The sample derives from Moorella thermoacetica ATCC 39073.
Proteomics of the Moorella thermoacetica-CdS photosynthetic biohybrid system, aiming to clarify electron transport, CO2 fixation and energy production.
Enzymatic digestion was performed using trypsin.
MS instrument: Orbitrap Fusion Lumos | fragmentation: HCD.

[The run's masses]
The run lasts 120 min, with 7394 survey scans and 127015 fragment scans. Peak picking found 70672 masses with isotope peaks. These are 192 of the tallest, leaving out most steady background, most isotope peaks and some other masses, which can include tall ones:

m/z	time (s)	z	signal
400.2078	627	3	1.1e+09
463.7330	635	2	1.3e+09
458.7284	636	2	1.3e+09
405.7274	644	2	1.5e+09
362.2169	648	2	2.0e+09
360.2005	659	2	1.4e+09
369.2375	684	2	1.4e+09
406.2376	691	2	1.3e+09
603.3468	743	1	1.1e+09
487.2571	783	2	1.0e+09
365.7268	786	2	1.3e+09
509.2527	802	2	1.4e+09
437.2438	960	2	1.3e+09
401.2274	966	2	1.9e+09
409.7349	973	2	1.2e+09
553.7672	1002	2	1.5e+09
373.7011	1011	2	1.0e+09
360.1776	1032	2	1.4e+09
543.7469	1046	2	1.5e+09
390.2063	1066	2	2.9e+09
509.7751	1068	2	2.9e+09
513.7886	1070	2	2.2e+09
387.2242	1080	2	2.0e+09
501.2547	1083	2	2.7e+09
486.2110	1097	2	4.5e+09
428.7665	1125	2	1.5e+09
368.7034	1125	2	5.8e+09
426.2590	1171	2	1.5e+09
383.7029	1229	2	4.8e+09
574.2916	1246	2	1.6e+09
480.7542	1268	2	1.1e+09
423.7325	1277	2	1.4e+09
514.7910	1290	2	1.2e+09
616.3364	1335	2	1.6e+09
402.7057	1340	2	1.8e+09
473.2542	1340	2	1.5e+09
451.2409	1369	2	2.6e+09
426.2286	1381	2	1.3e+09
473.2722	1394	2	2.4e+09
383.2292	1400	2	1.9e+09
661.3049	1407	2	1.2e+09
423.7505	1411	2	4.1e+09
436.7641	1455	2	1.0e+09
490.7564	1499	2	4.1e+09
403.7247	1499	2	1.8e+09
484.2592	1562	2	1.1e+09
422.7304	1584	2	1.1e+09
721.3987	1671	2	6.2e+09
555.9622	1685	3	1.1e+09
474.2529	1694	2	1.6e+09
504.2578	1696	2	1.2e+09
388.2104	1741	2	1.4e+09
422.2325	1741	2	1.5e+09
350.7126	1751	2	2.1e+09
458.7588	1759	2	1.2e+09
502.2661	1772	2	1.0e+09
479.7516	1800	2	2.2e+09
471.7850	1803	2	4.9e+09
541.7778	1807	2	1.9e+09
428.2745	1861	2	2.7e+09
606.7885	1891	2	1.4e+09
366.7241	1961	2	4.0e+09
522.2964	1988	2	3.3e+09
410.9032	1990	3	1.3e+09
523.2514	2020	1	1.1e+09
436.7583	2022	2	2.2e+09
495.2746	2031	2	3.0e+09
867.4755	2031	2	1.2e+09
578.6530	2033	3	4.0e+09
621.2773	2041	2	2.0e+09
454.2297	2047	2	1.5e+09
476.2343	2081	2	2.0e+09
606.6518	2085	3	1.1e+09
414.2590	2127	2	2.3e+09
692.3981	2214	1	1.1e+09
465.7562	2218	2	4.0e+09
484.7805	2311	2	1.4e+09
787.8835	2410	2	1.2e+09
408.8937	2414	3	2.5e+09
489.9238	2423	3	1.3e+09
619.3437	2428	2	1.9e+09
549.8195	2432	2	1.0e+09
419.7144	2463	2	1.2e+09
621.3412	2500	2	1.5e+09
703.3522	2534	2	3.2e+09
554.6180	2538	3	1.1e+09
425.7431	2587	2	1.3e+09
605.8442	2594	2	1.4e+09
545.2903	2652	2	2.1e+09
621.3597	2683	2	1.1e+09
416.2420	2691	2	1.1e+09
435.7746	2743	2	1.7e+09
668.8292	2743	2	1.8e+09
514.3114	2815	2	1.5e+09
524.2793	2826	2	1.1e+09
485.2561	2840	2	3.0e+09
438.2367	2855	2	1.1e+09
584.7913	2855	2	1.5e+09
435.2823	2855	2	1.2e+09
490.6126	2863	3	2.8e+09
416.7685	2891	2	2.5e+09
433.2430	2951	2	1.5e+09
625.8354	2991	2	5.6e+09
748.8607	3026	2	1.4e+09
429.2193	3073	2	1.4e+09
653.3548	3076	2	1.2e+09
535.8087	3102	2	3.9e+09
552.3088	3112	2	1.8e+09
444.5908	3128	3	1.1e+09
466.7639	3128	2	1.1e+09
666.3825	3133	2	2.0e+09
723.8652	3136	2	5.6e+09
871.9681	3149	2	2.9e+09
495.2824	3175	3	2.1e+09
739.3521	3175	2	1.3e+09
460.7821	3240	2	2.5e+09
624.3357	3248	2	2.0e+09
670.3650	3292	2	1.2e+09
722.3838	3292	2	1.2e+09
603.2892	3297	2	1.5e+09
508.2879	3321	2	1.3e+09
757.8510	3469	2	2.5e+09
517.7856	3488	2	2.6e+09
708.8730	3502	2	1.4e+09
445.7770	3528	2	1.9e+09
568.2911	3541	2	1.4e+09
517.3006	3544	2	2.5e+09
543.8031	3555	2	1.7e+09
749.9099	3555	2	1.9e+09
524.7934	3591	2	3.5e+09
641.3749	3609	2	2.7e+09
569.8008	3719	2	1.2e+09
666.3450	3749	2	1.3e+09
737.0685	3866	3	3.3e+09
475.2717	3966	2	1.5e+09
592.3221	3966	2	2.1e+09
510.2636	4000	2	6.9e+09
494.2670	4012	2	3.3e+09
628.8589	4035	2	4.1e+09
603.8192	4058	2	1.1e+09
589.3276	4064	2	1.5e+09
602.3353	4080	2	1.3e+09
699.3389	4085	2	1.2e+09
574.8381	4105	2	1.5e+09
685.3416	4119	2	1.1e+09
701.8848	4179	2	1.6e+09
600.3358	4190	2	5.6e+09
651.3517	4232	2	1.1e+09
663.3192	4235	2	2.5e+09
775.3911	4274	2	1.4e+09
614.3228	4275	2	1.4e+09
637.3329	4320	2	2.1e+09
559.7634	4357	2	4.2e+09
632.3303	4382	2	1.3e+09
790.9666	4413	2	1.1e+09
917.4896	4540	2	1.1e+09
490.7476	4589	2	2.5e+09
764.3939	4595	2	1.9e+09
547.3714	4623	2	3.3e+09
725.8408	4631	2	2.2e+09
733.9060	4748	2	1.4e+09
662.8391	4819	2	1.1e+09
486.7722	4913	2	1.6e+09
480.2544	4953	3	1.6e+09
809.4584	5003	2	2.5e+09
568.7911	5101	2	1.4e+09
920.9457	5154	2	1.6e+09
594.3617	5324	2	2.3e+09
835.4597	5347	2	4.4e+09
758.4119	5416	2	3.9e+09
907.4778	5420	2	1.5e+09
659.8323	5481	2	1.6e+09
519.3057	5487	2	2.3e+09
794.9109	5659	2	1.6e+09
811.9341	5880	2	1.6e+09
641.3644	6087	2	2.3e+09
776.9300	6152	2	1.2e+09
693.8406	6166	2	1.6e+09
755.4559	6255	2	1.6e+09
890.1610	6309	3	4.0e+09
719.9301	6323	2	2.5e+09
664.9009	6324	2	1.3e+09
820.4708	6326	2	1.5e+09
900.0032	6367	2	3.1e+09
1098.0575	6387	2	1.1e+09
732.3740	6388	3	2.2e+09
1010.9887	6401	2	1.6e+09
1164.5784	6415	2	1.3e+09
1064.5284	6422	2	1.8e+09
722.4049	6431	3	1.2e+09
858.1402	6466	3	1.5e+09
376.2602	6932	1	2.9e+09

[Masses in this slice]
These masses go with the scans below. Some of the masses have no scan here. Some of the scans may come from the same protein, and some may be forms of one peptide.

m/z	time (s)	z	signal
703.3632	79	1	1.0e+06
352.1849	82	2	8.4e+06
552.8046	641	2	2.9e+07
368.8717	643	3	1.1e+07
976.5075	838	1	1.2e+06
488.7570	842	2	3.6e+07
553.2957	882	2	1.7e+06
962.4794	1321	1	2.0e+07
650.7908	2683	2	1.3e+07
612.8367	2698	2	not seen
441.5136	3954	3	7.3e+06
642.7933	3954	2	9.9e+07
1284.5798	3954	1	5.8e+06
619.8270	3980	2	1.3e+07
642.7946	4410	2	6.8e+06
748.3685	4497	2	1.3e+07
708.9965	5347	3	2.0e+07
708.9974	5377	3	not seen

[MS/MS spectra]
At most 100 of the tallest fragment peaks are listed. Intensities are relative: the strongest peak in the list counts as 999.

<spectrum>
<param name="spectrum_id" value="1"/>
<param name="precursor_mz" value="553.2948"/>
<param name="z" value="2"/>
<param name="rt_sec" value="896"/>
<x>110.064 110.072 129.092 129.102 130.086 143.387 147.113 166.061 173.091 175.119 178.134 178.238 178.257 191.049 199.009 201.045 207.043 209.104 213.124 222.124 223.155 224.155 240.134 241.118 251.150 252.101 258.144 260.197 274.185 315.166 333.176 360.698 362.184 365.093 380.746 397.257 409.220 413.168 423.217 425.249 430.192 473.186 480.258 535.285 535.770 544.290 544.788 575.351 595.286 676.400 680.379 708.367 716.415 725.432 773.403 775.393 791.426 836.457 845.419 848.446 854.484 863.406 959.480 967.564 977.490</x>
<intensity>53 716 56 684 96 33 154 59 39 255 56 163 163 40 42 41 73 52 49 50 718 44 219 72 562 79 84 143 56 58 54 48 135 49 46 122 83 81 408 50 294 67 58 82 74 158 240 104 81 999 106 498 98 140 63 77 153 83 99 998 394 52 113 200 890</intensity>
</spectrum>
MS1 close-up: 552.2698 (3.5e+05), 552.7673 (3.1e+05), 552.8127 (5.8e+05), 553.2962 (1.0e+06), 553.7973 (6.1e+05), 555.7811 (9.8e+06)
Best hit: KEGN[Deamidated]TSTIVR (99%)
Source protein: NADPH-dependent FMN reductase (Moth_0374, Q2RLI1)
Ions assigned: 175.119 is y1, 240.134 is b2-18, 241.118 is b2-17, 258.144 is b2, 274.185 is y2, 315.166 is b3, 413.168 is b4-17, 430.192 is b4, 544.290 is precursor-18^2+, 544.788 is precursor-17^2+, 575.351 is y5, 676.400 is y6, 791.426 is y7, 848.446 is y8, 959.480 is y9-18, 977.490 is y9

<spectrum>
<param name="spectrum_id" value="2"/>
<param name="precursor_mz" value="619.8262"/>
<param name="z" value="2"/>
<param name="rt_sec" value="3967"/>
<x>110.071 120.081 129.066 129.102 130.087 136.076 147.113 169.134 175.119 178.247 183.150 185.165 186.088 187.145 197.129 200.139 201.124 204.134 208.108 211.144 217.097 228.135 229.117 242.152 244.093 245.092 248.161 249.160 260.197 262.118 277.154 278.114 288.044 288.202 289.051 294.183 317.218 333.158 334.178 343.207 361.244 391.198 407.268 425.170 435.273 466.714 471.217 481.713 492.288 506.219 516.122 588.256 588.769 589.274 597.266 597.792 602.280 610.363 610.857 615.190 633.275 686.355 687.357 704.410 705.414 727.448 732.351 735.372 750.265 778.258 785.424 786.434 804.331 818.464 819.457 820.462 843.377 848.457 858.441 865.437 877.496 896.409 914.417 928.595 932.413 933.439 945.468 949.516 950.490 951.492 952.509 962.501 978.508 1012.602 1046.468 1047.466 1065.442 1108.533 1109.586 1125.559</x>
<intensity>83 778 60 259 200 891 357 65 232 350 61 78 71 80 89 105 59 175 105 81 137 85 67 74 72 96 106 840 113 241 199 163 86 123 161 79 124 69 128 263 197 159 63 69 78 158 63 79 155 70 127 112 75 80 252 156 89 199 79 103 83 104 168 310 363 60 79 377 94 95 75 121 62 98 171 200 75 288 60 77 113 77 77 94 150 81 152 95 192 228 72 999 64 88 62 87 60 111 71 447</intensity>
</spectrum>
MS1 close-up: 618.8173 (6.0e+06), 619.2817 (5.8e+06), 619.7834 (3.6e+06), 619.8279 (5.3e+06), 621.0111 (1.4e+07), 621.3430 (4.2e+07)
Best hit: IYNLNEMTLK (99%)
Source protein: NADPH-dependent FMN reductase (Moth_0374, Q2RLI1)
Ions assigned: 129.102 is y1-18, 130.087 is y1-17, 136.076 is imm(Y), 147.113 is y1, 249.160 is a2, 260.197 is y2, 277.154 is b2, 361.244 is y3, 391.198 is b3, 471.217 is NLNE internal, 492.288 is y4, 735.372 is y6, 848.457 is y7, 945.468 is y8-17, 962.501 is y8, 1108.533 is y9-17, 1125.559 is y9

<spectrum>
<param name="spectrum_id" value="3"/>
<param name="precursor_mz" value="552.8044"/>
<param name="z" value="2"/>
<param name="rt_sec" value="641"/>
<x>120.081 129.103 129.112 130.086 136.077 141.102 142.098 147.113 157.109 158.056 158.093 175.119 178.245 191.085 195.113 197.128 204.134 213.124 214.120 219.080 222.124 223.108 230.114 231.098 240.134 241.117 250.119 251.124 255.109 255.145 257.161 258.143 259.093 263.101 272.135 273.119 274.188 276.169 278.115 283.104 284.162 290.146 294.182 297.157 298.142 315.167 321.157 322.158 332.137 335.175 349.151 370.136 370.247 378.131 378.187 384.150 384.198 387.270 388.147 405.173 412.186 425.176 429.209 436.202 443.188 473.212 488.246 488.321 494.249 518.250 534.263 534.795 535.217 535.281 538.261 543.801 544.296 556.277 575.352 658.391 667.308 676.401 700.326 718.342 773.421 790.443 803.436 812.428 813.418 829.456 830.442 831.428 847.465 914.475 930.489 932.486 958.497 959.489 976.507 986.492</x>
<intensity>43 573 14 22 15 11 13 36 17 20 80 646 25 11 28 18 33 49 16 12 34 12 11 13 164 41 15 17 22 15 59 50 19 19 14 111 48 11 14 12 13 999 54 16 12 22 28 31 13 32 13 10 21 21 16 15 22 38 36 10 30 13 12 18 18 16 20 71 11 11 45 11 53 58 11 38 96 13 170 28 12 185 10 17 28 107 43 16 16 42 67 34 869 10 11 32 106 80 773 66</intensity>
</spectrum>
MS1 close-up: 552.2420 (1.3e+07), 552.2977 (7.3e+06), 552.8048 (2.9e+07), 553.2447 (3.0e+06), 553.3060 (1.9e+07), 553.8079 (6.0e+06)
Relative to scan 1, this peptide measures about 0.98 Da lighter. Recurring here: that scan's b2, b3, y1, y2, y5 and y6. Shifted by that mass: that scan's b4 to 429.209, y7 to 790.443, y8 to 847.465, y9 to 976.507.
Best hit: KEGNTSTIVR (99%)
Source protein: NADPH-dependent FMN reductase (Moth_0374, Q2RLI1)
Ions assigned: 129.112 is imm(R), 157.109 is y1-18, 158.093 is y1-17, 175.119 is y1, 240.134 is b2-18, 241.117 is b2-17, 255.109 is GNT-18 internal, 257.161 is y2-17, 258.143 is b2, 273.119 is GNT internal, 274.188 is y2, 297.157 is b3-18, 298.142 is b3-17, 315.167 is b3, 370.247 is y3-17, 387.270 is y3, 412.186 is b4-17, 429.209 is b4, 488.321 is y4, 543.801 is precursor-18^2+, 544.296 is precursor-17^2+, 575.352 is y5, 658.391 is y6-18, 676.401 is y6, 700.326 is b7-18, 718.342 is b7, 773.421 is y7-17, 790.443 is y7, 813.418 is b8-18, 829.456 is y8-18, 830.442 is y8-17, 831.428 is b8, 847.465 is y8, 930.489 is b9, 958.497 is y9-18, 959.489 is y9-17, 976.507 is y9

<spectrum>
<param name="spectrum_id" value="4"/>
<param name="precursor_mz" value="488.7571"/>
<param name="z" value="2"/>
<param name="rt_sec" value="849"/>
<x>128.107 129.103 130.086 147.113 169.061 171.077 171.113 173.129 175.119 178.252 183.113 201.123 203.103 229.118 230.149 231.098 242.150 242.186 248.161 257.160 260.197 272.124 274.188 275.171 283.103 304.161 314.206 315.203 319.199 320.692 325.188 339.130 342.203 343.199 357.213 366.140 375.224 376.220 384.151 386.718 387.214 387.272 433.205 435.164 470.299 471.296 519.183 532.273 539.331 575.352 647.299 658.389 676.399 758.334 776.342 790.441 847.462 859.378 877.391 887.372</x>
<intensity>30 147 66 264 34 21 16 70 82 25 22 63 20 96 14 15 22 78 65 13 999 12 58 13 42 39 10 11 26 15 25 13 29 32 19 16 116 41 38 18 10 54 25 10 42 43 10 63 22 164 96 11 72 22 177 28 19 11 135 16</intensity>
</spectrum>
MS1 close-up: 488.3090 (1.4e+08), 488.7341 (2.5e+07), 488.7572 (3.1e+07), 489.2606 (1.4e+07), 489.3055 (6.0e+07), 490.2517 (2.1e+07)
Against scan 3, this peptide measures about 128.09 Da lighter. The peaks in common include scan 3's y1, y2, y3, y5, y6, y7 and y8.
Best hit: EGNTSTIVR (99%)
Source protein: NADPH-dependent FMN reductase (Moth_0374, Q2RLI1)
Ions assigned: 169.061 is b2-18, 175.119 is y1, 257.160 is y2-17, 274.188 is y2, 283.103 is b3-18, 384.151 is b4-18, 386.718 is y7-18^2+, 387.214 is y7-17^2+, 387.272 is y3, 471.296 is y4-17, 575.352 is y5, 658.389 is y6-18, 676.399 is y6, 790.441 is y7, 847.462 is y8
Likely co-fragmented peptide: VTEDVEER, charge 2, m/z 488.73; its peaks: 201.123 is b2, 304.161 is y2, 433.205 is y3, 532.273 is y4, 647.299 is y5, 776.342 is y6, 877.391 is y7

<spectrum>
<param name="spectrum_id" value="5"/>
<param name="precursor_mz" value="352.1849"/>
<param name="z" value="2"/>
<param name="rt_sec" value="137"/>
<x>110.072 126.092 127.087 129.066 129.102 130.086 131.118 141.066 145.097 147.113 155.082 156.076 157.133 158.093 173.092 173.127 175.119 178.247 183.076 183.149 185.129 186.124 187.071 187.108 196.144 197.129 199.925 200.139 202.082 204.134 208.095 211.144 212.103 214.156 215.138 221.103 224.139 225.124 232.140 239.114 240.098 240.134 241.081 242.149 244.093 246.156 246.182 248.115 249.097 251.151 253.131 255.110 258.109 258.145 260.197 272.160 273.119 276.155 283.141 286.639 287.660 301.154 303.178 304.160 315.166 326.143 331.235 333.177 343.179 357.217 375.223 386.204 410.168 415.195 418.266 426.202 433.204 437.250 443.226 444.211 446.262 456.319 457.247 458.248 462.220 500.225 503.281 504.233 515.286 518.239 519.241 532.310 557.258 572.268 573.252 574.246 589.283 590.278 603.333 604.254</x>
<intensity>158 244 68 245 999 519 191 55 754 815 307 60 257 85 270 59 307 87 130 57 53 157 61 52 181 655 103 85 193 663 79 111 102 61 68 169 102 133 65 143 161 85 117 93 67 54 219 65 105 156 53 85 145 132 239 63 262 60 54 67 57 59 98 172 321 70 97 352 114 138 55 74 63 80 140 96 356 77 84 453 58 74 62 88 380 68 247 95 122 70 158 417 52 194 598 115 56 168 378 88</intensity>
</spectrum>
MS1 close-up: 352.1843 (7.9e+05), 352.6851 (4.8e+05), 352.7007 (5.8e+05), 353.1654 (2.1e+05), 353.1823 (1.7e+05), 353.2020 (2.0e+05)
Best hit: EAGAEVK (99%)
Source protein: NADPH-dependent FMN reductase (Moth_0374, Q2RLI1)
Ions assigned: 129.102 is y1-18, 130.086 is y1-17, 147.113 is y1, 173.092 is a2, 183.076 is b2-18, 240.098 is b3-18, 246.182 is y2, 258.109 is b3, 287.660 is y6^2+, 343.179 is precursor-18^2+, 357.217 is y3-18, 375.223 is y3, 446.262 is y4, 503.281 is y5, 557.258 is b6

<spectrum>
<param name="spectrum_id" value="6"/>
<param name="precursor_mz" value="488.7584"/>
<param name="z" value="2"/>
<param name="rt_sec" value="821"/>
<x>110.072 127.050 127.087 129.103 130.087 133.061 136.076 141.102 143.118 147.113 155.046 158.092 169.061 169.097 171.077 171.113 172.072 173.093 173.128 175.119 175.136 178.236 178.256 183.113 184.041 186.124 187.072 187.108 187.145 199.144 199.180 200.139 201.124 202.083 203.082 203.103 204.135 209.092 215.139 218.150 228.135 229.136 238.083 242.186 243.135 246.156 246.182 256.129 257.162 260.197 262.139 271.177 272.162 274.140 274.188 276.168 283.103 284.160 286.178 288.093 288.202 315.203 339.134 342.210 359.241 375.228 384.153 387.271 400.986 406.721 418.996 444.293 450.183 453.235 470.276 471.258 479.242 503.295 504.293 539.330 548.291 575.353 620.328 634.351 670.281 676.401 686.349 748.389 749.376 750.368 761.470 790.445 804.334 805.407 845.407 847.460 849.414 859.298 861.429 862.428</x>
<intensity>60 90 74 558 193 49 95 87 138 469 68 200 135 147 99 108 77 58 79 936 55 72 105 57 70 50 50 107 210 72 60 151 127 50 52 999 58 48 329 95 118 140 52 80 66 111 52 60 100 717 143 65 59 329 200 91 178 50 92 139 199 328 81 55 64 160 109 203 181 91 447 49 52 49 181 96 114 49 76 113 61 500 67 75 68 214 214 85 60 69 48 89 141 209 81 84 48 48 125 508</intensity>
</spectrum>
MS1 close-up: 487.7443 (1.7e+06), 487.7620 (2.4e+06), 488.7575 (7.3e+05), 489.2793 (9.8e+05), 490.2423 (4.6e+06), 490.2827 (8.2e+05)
The same precursor as scan 4 and at about the same time. Recurring here: scan 4's y1, y2, y3, y5, y6, y7 and y8.
Best hit: EGNTSTIVR (99%)
Source protein: NADPH-dependent FMN reductase (Moth_0374, Q2RLI1)
Ions assigned: 158.092 is y1-17, 169.061 is b2-18, 175.119 is y1, 187.072 is b2, 257.162 is y2-17, 274.188 is y2, 283.103 is b3-18, 384.153 is b4-18, 387.271 is y3, 575.353 is y5, 676.401 is y6, 790.445 is y7, 847.460 is y8

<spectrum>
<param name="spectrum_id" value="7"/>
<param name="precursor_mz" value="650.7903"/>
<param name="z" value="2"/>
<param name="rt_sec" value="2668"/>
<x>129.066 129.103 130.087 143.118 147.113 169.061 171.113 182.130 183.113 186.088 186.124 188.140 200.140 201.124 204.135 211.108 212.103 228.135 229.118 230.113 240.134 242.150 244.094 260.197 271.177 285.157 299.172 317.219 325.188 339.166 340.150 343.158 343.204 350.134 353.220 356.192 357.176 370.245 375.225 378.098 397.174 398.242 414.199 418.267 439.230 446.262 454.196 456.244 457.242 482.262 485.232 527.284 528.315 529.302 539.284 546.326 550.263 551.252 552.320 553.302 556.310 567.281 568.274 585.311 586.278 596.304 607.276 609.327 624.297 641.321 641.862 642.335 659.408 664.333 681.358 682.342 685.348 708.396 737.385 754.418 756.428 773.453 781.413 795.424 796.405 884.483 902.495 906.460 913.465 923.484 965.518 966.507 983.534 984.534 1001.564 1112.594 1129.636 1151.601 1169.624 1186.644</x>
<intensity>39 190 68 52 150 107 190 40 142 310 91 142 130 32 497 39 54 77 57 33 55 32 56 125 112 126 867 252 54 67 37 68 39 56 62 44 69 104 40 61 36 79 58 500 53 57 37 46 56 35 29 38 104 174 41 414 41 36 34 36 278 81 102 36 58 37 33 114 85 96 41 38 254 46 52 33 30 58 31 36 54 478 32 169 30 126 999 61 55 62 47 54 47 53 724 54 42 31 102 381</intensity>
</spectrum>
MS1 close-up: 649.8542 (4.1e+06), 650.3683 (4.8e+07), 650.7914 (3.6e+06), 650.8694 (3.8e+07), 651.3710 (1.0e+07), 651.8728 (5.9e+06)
Best hit: DDM[Oxidation]QSVYADIK (90%)
Source protein: NADPH-dependent FMN reductase (Moth_0374, Q2RLI1)
Ions assigned: 129.103 is y1-18, 130.087 is y1-17, 147.113 is y1, 260.197 is y2, 375.225 is y3, 378.098 is b3, 446.262 is y4, 609.327 is y5, 708.396 is y6, 795.424 is y7, 906.460 is y8-17, 923.484 is y8
Likely co-fragmented peptide: IGQVENIQTLGK, charge 2, m/z 650.36; its peaks: 171.113 is b2, 204.135 is y2, 299.172 is b3, 317.219 is y3, 398.242 is b4, 418.267 is y4, 527.284 is b5, 546.326 is y5, 659.408 is y6, 773.453 is y7, 902.495 is y8, 1001.564 is y9, 1186.644 is y11

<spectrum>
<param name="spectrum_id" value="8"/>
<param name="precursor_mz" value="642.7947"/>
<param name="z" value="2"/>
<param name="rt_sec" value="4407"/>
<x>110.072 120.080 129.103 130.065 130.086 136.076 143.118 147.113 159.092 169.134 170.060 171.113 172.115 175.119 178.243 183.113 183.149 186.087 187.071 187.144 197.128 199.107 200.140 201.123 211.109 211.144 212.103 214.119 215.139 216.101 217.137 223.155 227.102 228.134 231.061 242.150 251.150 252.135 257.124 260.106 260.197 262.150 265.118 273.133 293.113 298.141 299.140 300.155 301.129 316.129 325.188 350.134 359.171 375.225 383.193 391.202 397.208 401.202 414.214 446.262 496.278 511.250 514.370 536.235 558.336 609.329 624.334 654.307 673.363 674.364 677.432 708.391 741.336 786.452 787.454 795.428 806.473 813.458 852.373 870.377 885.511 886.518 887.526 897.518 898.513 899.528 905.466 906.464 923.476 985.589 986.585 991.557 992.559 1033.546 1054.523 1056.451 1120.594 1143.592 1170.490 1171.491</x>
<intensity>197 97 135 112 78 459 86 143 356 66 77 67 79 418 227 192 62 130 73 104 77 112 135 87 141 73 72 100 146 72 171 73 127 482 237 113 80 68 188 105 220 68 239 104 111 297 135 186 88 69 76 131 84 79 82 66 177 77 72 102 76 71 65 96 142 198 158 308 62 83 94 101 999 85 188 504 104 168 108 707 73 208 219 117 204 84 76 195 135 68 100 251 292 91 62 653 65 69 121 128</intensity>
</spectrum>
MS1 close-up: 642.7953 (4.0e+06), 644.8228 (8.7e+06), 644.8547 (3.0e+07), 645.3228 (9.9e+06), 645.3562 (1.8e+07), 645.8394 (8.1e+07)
Against scan 7, this peptide measures about 15.99 Da lighter. The peaks in common include scan 7's y1, y2, y3, y4, y5, y6, y7 and y8.
Best hit: DDMQSVYADIK (99%)
Source protein: NADPH-dependent FMN reductase (Moth_0374, Q2RLI1)
Ions assigned: 129.103 is y1-18, 130.086 is y1-17, 136.076 is imm(Y), 147.113 is y1, 231.061 is b2, 260.197 is y2, 375.225 is y3, 446.262 is y4, 609.329 is y5, 708.391 is y6, 795.428 is y7, 905.466 is y8-18, 906.464 is y8-17, 923.476 is y8, 1054.523 is y9

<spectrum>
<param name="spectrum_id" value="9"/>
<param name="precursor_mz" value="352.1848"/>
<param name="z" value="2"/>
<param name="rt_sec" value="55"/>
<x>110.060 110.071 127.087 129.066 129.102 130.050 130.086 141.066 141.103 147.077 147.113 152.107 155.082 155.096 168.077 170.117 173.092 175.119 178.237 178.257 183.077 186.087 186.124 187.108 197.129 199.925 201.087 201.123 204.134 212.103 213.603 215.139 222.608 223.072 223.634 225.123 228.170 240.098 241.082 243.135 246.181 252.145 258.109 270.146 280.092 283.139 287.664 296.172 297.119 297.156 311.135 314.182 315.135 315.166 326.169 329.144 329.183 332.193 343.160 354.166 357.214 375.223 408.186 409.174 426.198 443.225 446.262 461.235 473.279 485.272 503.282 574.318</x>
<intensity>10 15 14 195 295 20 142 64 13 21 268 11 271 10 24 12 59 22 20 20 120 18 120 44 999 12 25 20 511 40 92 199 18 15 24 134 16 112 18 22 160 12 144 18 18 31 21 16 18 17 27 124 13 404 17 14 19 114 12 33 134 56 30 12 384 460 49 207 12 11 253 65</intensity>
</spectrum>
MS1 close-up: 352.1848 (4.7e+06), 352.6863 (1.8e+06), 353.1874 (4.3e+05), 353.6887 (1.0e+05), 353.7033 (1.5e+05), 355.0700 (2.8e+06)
Same precursor as scan 5. Recurring here: scan 5's b3, y1, y2, y3, y4, y5 and y6^2+.
Best hit: EAGAEVK (99%)
Source protein: NADPH-dependent FMN reductase (Moth_0374, Q2RLI1)
Ions assigned: 129.102 is y1-18, 130.086 is y1-17, 147.113 is y1, 173.092 is a2, 183.077 is b2-18, 201.087 is b2, 223.634 is y4^2+, 228.170 is y2-18, 240.098 is b3-18, 246.181 is y2, 252.145 is y5^2+, 258.109 is b3, 287.664 is y6^2+, 311.135 is b4-18, 329.144 is b4, 357.214 is y3-18, 375.223 is y3, 446.262 is y4, 485.272 is y5-18, 503.282 is y5, 574.318 is y6

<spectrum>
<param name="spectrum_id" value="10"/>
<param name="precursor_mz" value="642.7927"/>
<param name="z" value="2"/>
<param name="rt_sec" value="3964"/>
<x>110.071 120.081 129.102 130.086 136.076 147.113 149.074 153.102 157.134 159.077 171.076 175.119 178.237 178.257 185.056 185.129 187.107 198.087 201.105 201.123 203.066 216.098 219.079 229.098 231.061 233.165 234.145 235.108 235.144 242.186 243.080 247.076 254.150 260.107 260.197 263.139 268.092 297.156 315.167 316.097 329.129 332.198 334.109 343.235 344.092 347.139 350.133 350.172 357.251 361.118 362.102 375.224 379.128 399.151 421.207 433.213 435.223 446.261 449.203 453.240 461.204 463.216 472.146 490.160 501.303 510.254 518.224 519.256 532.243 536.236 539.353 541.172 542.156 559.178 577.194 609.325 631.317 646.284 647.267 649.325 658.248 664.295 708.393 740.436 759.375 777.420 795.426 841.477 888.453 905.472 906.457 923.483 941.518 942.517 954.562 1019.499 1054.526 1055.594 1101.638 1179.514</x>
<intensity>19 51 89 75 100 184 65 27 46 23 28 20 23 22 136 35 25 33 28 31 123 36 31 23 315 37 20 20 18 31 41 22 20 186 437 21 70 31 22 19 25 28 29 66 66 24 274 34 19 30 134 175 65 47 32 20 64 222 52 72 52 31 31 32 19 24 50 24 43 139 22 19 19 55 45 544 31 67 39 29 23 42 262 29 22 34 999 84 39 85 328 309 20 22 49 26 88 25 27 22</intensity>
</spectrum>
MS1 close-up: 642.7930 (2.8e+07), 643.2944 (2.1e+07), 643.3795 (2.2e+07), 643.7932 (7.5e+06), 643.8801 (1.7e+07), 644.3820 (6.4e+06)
Same precursor as scan 8, but 7 min earlier. Recurring here: that scan's y2, y3, y4, y5, y6, y7, y8 and y9.
Best hit: DDMQSVYADIK (99%)
Source protein: NADPH-dependent FMN reductase (Moth_0374, Q2RLI1)
Ions assigned: 129.102 is y1-18, 130.086 is y1-17, 136.076 is imm(Y), 147.113 is y1, 187.107 is SV internal, 198.087 is QS-18 internal, 203.066 is a2, 216.098 is QS internal, 219.079 is DM-28 internal, 231.061 is b2, 235.108 is YA internal, 235.144 is VY-28 internal, 242.186 is y2-18, 247.076 is DM internal, 260.107 is MQ internal, 260.197 is y2, 263.139 is VY internal, 297.156 is QSV-18 internal, 315.167 is QSV internal, 329.129 is MQS-18 internal, 334.109 is a3, 344.092 is b3-18, 347.139 is MQS internal, 350.133 is YAD internal, 350.172 is SVY internal, 362.102 is b3, 375.224 is y3, 421.207 is SVYA internal, 446.261 is y4, 449.203 is VYAD internal, 453.240 is y8-18^2+, 463.216 is YADI internal, 472.146 is b4-18, 490.160 is b4, 519.256 is y9-17^2+, 559.178 is b5-18, 577.194 is b5, 609.325 is y5, 658.248 is b6-18, 708.393 is y6, 777.420 is y7-18, 795.426 is y7, 905.472 is y8-18, 906.457 is y8-17, 923.483 is y8, 1054.526 is y9
Likely co-fragmented peptide: ALFITSNPVPVK, charge 2, m/z 643.38; its peaks: 185.129 is b2, 332.198 is b3, 343.235 is y3, 539.353 is y5, 740.436 is y7, 841.477 is y8, 954.562 is y9, 1101.638 is y10

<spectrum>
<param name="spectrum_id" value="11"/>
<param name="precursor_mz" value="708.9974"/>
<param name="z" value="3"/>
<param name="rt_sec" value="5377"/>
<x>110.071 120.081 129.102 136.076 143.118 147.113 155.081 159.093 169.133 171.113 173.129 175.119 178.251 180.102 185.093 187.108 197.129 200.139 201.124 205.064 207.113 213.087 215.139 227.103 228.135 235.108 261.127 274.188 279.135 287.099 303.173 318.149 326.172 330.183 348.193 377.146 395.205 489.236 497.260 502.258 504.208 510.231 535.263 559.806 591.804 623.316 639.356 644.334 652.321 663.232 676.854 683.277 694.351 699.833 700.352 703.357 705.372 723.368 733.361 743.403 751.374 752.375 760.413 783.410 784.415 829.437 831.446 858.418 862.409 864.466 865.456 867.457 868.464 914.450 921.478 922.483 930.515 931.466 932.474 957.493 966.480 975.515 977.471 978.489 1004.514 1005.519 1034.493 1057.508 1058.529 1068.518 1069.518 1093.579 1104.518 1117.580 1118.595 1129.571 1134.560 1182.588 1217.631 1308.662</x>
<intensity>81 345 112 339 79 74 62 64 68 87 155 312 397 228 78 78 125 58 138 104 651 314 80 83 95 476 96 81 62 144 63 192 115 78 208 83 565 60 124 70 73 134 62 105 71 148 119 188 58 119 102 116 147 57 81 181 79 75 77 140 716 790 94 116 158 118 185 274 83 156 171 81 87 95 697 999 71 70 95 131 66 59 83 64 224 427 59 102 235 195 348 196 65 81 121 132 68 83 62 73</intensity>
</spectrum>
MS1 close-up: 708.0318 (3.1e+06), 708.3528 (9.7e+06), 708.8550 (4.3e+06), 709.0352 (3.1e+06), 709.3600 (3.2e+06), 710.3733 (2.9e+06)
Best hit: DGNYVFNDAATVDVFGHQR (99%)
Source protein: Pyrophosphate--fructose 6-phosphate 1-phosphotransferase (pfkA1_2, A0A1J5P4H7, Neomoorella thermoacetica)
Ions assigned: 110.071 is imm(H), 120.081 is imm(F), 136.076 is imm(Y), 175.119 is y1, 287.099 is b3, 303.173 is y2, 497.260 is y4, 591.804 is y11-18^2+, 644.334 is y5, 743.403 is y6, 858.418 is y7, 957.493 is y8, 1058.529 is y9, 1129.571 is y10, 1182.588 is y11-18
Likely co-fragmented peptide: SFIM[Oxidation]GLGALDGYR, charge 2, m/z 708.35; its peaks: 235.108 is b2, 348.193 is b3, 395.205 is y3, 510.231 is y4, 623.316 is y5, 694.351 is y6, 751.374 is y7, 921.478 is y9, 1068.518 is y10

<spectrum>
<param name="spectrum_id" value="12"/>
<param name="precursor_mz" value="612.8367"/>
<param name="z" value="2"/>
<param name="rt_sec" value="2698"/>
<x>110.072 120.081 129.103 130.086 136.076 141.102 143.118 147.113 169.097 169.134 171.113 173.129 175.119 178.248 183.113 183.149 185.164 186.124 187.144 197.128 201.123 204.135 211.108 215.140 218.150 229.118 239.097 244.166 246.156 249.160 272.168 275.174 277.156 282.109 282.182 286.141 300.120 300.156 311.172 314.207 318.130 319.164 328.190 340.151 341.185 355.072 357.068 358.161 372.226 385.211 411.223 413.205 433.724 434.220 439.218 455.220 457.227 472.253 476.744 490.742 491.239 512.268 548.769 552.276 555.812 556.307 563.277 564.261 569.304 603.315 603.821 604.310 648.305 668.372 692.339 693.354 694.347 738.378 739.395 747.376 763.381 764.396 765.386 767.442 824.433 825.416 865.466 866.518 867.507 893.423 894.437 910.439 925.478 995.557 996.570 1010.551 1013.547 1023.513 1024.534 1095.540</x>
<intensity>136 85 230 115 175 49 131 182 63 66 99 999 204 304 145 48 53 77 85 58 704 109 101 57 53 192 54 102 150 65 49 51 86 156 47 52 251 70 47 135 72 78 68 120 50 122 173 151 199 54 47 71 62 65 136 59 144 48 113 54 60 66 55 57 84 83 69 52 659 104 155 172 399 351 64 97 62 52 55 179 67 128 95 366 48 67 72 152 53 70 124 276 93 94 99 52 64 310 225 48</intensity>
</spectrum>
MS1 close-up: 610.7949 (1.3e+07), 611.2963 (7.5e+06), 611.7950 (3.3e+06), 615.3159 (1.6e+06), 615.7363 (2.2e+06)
Best hit: EVEVVVPPEAR picked at isotope +1 (99%)
Source protein: Pseudouridine synthase (rluD, A0AAC9MUH5, Neomoorella thermoacetica)
Ions assigned: 175.119 is y1, 201.123 is a2, 211.108 is b2-18, 229.118 is b2, 246.156 is y2, 328.190 is VEV internal, 340.151 is b3-18, 358.161 is b3, 439.218 is b4-18, 455.220 is y4-17, 457.227 is b4, 472.253 is y4, 552.276 is y5-17, 569.304 is y5, 603.821 is precursor-17^2+, 668.372 is y6, 767.442 is y7, 866.518 is y8, 995.557 is y9

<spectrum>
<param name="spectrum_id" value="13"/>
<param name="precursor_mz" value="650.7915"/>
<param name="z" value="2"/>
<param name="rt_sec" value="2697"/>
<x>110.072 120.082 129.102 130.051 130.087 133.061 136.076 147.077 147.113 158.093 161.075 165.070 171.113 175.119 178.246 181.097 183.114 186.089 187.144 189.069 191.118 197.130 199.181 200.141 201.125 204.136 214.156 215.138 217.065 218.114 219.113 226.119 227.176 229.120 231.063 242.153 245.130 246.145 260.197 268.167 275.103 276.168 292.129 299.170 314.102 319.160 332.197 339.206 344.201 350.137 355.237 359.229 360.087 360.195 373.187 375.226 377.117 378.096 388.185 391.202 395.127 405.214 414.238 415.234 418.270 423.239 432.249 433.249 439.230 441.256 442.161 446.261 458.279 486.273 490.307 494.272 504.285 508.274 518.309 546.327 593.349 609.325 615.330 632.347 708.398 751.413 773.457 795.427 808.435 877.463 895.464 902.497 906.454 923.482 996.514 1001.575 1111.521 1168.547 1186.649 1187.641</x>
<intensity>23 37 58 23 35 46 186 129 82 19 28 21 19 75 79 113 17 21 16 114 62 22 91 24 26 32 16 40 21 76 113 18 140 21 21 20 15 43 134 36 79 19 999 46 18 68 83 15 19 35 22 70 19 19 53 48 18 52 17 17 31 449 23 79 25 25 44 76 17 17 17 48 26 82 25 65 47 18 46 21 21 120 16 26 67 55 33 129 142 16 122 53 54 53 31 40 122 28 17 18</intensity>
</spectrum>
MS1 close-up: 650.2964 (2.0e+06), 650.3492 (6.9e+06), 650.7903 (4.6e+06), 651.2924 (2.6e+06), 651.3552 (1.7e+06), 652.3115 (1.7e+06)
The same precursor as scan 7 and at about the same time. Shared peaks include that scan's y1, y2, y3, y4, y5, y6, y7 and y8.
Best hit: DDM[Oxidation]QSVYADIK (99%)
Source protein: NADPH-dependent FMN reductase (Moth_0374, Q2RLI1)
Ions assigned: 129.102 is y1-18, 130.087 is y1-17, 136.076 is imm(Y), 147.113 is y1, 231.063 is b2, 260.197 is y2, 314.102 is b3-64, 360.087 is b3-18, 375.226 is y3, 378.096 is b3, 442.161 is b4-64, 446.261 is y4, 609.325 is y5, 708.398 is y6, 795.427 is y7, 906.454 is y8-17, 923.482 is y8
Likely co-fragmented peptide: IGQVENIQTLGK, charge 2, m/z 650.37; its peaks: 171.113 is b2, 204.136 is y2, 299.170 is b3, 418.270 is y4, 546.327 is y5, 773.457 is y7, 902.497 is y8, 1186.649 is y11

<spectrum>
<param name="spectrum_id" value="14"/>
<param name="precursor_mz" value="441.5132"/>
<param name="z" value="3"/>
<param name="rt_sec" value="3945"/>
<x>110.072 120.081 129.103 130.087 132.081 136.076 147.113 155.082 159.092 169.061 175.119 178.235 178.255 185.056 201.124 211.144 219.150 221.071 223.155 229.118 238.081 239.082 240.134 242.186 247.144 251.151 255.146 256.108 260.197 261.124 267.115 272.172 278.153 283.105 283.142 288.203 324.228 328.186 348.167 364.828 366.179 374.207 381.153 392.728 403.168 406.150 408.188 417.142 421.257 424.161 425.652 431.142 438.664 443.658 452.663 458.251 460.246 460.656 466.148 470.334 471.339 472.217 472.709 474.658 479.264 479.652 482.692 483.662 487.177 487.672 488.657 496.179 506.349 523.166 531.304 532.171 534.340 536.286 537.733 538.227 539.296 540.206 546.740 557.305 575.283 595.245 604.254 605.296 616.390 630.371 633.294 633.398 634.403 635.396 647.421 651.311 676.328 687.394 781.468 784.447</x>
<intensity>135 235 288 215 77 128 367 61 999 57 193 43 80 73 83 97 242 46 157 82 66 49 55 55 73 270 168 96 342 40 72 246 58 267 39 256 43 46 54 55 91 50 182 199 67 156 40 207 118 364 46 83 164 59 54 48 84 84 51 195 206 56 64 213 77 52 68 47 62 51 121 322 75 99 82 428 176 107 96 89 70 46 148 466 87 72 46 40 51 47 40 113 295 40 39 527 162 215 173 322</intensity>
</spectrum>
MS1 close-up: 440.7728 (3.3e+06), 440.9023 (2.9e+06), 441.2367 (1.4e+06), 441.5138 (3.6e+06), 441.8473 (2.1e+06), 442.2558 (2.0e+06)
Best hit: DDMQSVYADIK, carrying a calcium ion in place of two protons (+37.947 Da) at an undetermined site (35%)
Source protein: NADPH-dependent FMN reductase (Moth_0374, Q2RLI1), if the peptide is right
Ions assigned: 129.103 is y1-18, 130.087 is y1-17, 136.076 is imm(Y), 147.113 is y1, 242.186 is y2-18, 260.197 is y2, 364.828 is y9^3+, 403.168 is y10^3+, 408.188 is y7-18^2+, 472.217 is y8-18^2+, 472.709 is y8-17^2+, 537.733 is y9-18^2+, 538.227 is y9-17^2+, 546.740 is y9^2+, 595.245 is y10-18^2+, 604.254 is y10^2+

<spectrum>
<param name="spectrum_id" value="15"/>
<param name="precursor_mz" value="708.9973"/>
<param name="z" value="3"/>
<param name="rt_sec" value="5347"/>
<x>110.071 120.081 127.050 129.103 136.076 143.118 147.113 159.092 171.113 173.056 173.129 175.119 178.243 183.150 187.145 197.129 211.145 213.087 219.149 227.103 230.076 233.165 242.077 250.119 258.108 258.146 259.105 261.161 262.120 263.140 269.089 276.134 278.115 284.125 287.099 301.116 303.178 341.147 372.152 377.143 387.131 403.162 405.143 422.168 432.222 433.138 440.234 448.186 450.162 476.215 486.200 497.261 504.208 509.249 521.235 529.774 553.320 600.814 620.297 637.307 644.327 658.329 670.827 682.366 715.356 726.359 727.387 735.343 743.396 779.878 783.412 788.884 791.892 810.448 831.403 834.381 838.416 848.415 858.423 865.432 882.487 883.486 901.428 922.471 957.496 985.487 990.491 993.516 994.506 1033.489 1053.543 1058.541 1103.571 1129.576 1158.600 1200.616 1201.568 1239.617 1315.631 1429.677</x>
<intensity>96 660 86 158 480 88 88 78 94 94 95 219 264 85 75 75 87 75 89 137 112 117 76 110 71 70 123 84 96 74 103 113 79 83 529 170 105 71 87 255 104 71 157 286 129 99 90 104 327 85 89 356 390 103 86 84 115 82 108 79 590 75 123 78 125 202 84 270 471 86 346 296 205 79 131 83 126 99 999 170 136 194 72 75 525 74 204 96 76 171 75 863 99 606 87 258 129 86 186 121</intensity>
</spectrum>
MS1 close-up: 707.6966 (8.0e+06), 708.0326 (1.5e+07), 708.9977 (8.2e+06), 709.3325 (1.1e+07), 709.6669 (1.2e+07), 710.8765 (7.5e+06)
Same precursor as scan 11. Recurring here: that scan's y2, y4, y5, y6, y7, y8, y9 and y10.
Best hit: DGNYVFNDAATVDVFGHQR (99%)
Source protein: Pyrophosphate--fructose 6-phosphate 1-phosphotransferase (pfkA1_2, A0A1J5P4H7, Neomoorella thermoacetica)
Ions assigned: 110.071 is imm(H), 120.081 is imm(F), 136.076 is imm(Y), 173.056 is b2, 175.119 is y1, 230.076 is ND internal, 250.119 is NY-28 internal, 258.108 is DAA internal, 259.105 is a3, 262.120 is FN internal, 263.140 is YV internal, 269.089 is b3-18, 278.115 is NY internal, 287.099 is b3, 301.116 is NDA internal, 303.178 is y2, 372.152 is NDAA internal, 377.143 is FND internal, 422.168 is a4, 433.138 is b4-17, 440.234 is y3, 448.186 is FNDA internal, 450.162 is b4, 476.215 is VFND internal, 497.261 is y4, 529.774 is y9^2+, 600.814 is y11^2+, 644.327 is y5, 658.329 is y12^2+, 743.396 is y6, 779.878 is y14-18^2+, 788.884 is y14^2+, 838.416 is y15^2+, 858.423 is y7, 957.496 is y8, 1058.541 is y9, 1129.576 is y10, 1200.616 is y11, 1315.631 is y12, 1429.677 is y13

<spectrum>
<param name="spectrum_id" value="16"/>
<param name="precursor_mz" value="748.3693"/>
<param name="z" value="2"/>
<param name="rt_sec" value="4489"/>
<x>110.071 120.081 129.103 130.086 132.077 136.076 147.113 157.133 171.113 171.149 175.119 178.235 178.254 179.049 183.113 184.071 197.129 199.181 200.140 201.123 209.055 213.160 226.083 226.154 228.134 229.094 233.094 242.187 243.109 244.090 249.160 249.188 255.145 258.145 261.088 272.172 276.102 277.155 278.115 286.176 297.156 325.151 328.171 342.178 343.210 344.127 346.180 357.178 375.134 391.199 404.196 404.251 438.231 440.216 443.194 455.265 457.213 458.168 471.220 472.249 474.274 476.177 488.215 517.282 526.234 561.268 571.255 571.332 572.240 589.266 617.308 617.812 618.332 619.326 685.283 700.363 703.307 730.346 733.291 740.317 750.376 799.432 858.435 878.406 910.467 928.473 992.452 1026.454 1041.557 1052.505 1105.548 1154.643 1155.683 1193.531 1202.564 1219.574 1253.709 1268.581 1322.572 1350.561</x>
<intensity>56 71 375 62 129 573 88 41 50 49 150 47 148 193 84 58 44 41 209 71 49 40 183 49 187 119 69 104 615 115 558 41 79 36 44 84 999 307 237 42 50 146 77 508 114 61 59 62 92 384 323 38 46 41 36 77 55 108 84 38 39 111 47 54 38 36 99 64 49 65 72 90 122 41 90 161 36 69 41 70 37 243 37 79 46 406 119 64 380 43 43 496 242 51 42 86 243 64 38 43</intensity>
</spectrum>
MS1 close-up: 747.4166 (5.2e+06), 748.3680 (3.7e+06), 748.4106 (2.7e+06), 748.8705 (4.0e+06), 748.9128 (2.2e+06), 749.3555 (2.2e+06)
Against scan 2, this peptide measures about 257.09 Da heavier. Recurring here: that scan's b2 and b3. Shifted by that mass: that scan's y1 to 404.196 (y3 here), y2 to 517.282 (y4 here), y6 to 992.452 (y8 here), y7 to 1105.548 (y9 here), y8 to 1219.574 (y10 here).
Best hit: IYNLNEMTLKPC[Carbamidomethyl] (99%)
Source protein: NADPH-dependent FMN reductase (Moth_0374, Q2RLI1)
Ions assigned: 136.076 is imm(Y), 179.049 is y1, 249.160 is a2, 276.102 is y2, 277.155 is b2, 328.171 is MTL-18 internal, 342.178 is NLN internal, 346.180 is MTL internal, 357.178 is LNE internal, 375.134 is NEM internal, 391.199 is b3, 404.196 is y3, 471.220 is NLNE internal, 474.274 is MTLK internal, 488.215 is y8-17^2+, 517.282 is y4, 618.332 is b5, 730.346 is b6-17, 878.406 is b7, 992.452 is y8, 1105.548 is y9, 1202.564 is y10-17, 1219.574 is y10

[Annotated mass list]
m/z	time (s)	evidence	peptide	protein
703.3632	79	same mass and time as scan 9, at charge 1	EAGAEVK	NADPH-dependent FMN reductase (Q2RLI1)
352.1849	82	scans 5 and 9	EAGAEVK	NADPH-dependent FMN reductase (Q2RLI1)
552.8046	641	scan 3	KEGNTSTIVR	NADPH-dependent FMN reductase (Q2RLI1)
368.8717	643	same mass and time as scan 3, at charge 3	KEGNTSTIVR	NADPH-dependent FMN reductase (Q2RLI1)
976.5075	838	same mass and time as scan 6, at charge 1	EGNTSTIVR	NADPH-dependent FMN reductase (Q2RLI1)
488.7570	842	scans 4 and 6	EGNTSTIVR	NADPH-dependent FMN reductase (Q2RLI1)
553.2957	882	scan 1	KEGN[Deamidated]TSTIVR	NADPH-dependent FMN reductase (Q2RLI1)
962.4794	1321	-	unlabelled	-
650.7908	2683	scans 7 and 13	DDM[Oxidation]QSVYADIK	NADPH-dependent FMN reductase (Q2RLI1)
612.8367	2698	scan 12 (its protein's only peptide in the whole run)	EVEVVVPPEAR picked at isotope +1	rluD (rests on one peptide)
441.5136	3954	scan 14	DDMQSVYADIK with a calcium ion in place of two protons (+37.947 Da); the site is not settled (only a guess)	NADPH-dependent FMN reductase (Q2RLI1), if the peptide is right
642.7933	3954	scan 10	DDMQSVYADIK	NADPH-dependent FMN reductase (Q2RLI1)
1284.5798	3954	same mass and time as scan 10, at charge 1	DDMQSVYADIK	NADPH-dependent FMN reductase (Q2RLI1)
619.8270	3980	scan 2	IYNLNEMTLK	NADPH-dependent FMN reductase (Q2RLI1)
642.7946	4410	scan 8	DDMQSVYADIK	NADPH-dependent FMN reductase (Q2RLI1)
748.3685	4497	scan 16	IYNLNEMTLKPC[Carbamidomethyl]	NADPH-dependent FMN reductase (Q2RLI1)
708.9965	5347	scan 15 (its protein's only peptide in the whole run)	DGNYVFNDAATVDVFGHQR	Pyrophosphate--fructose 6-phosphate 1-phosphotransferase (A0A1J5P4H7) (rests on one peptide)
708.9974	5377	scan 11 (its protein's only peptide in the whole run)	DGNYVFNDAATVDVFGHQR	Pyrophosphate--fructose 6-phosphate 1-phosphotransferase (A0A1J5P4H7) (rests on one peptide)

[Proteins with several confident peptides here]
- Scans 1, 2, 3, 4, 5, 6, 7, 8, 9, 10, 13 and 16: 6 peptides of NADPH-dependent FMN reductase (Moth_0374, Q2RLI1). These scans cover residues 17-26, 34-52 and 68-78 of its 188 residues. Scan 14 may belong here too.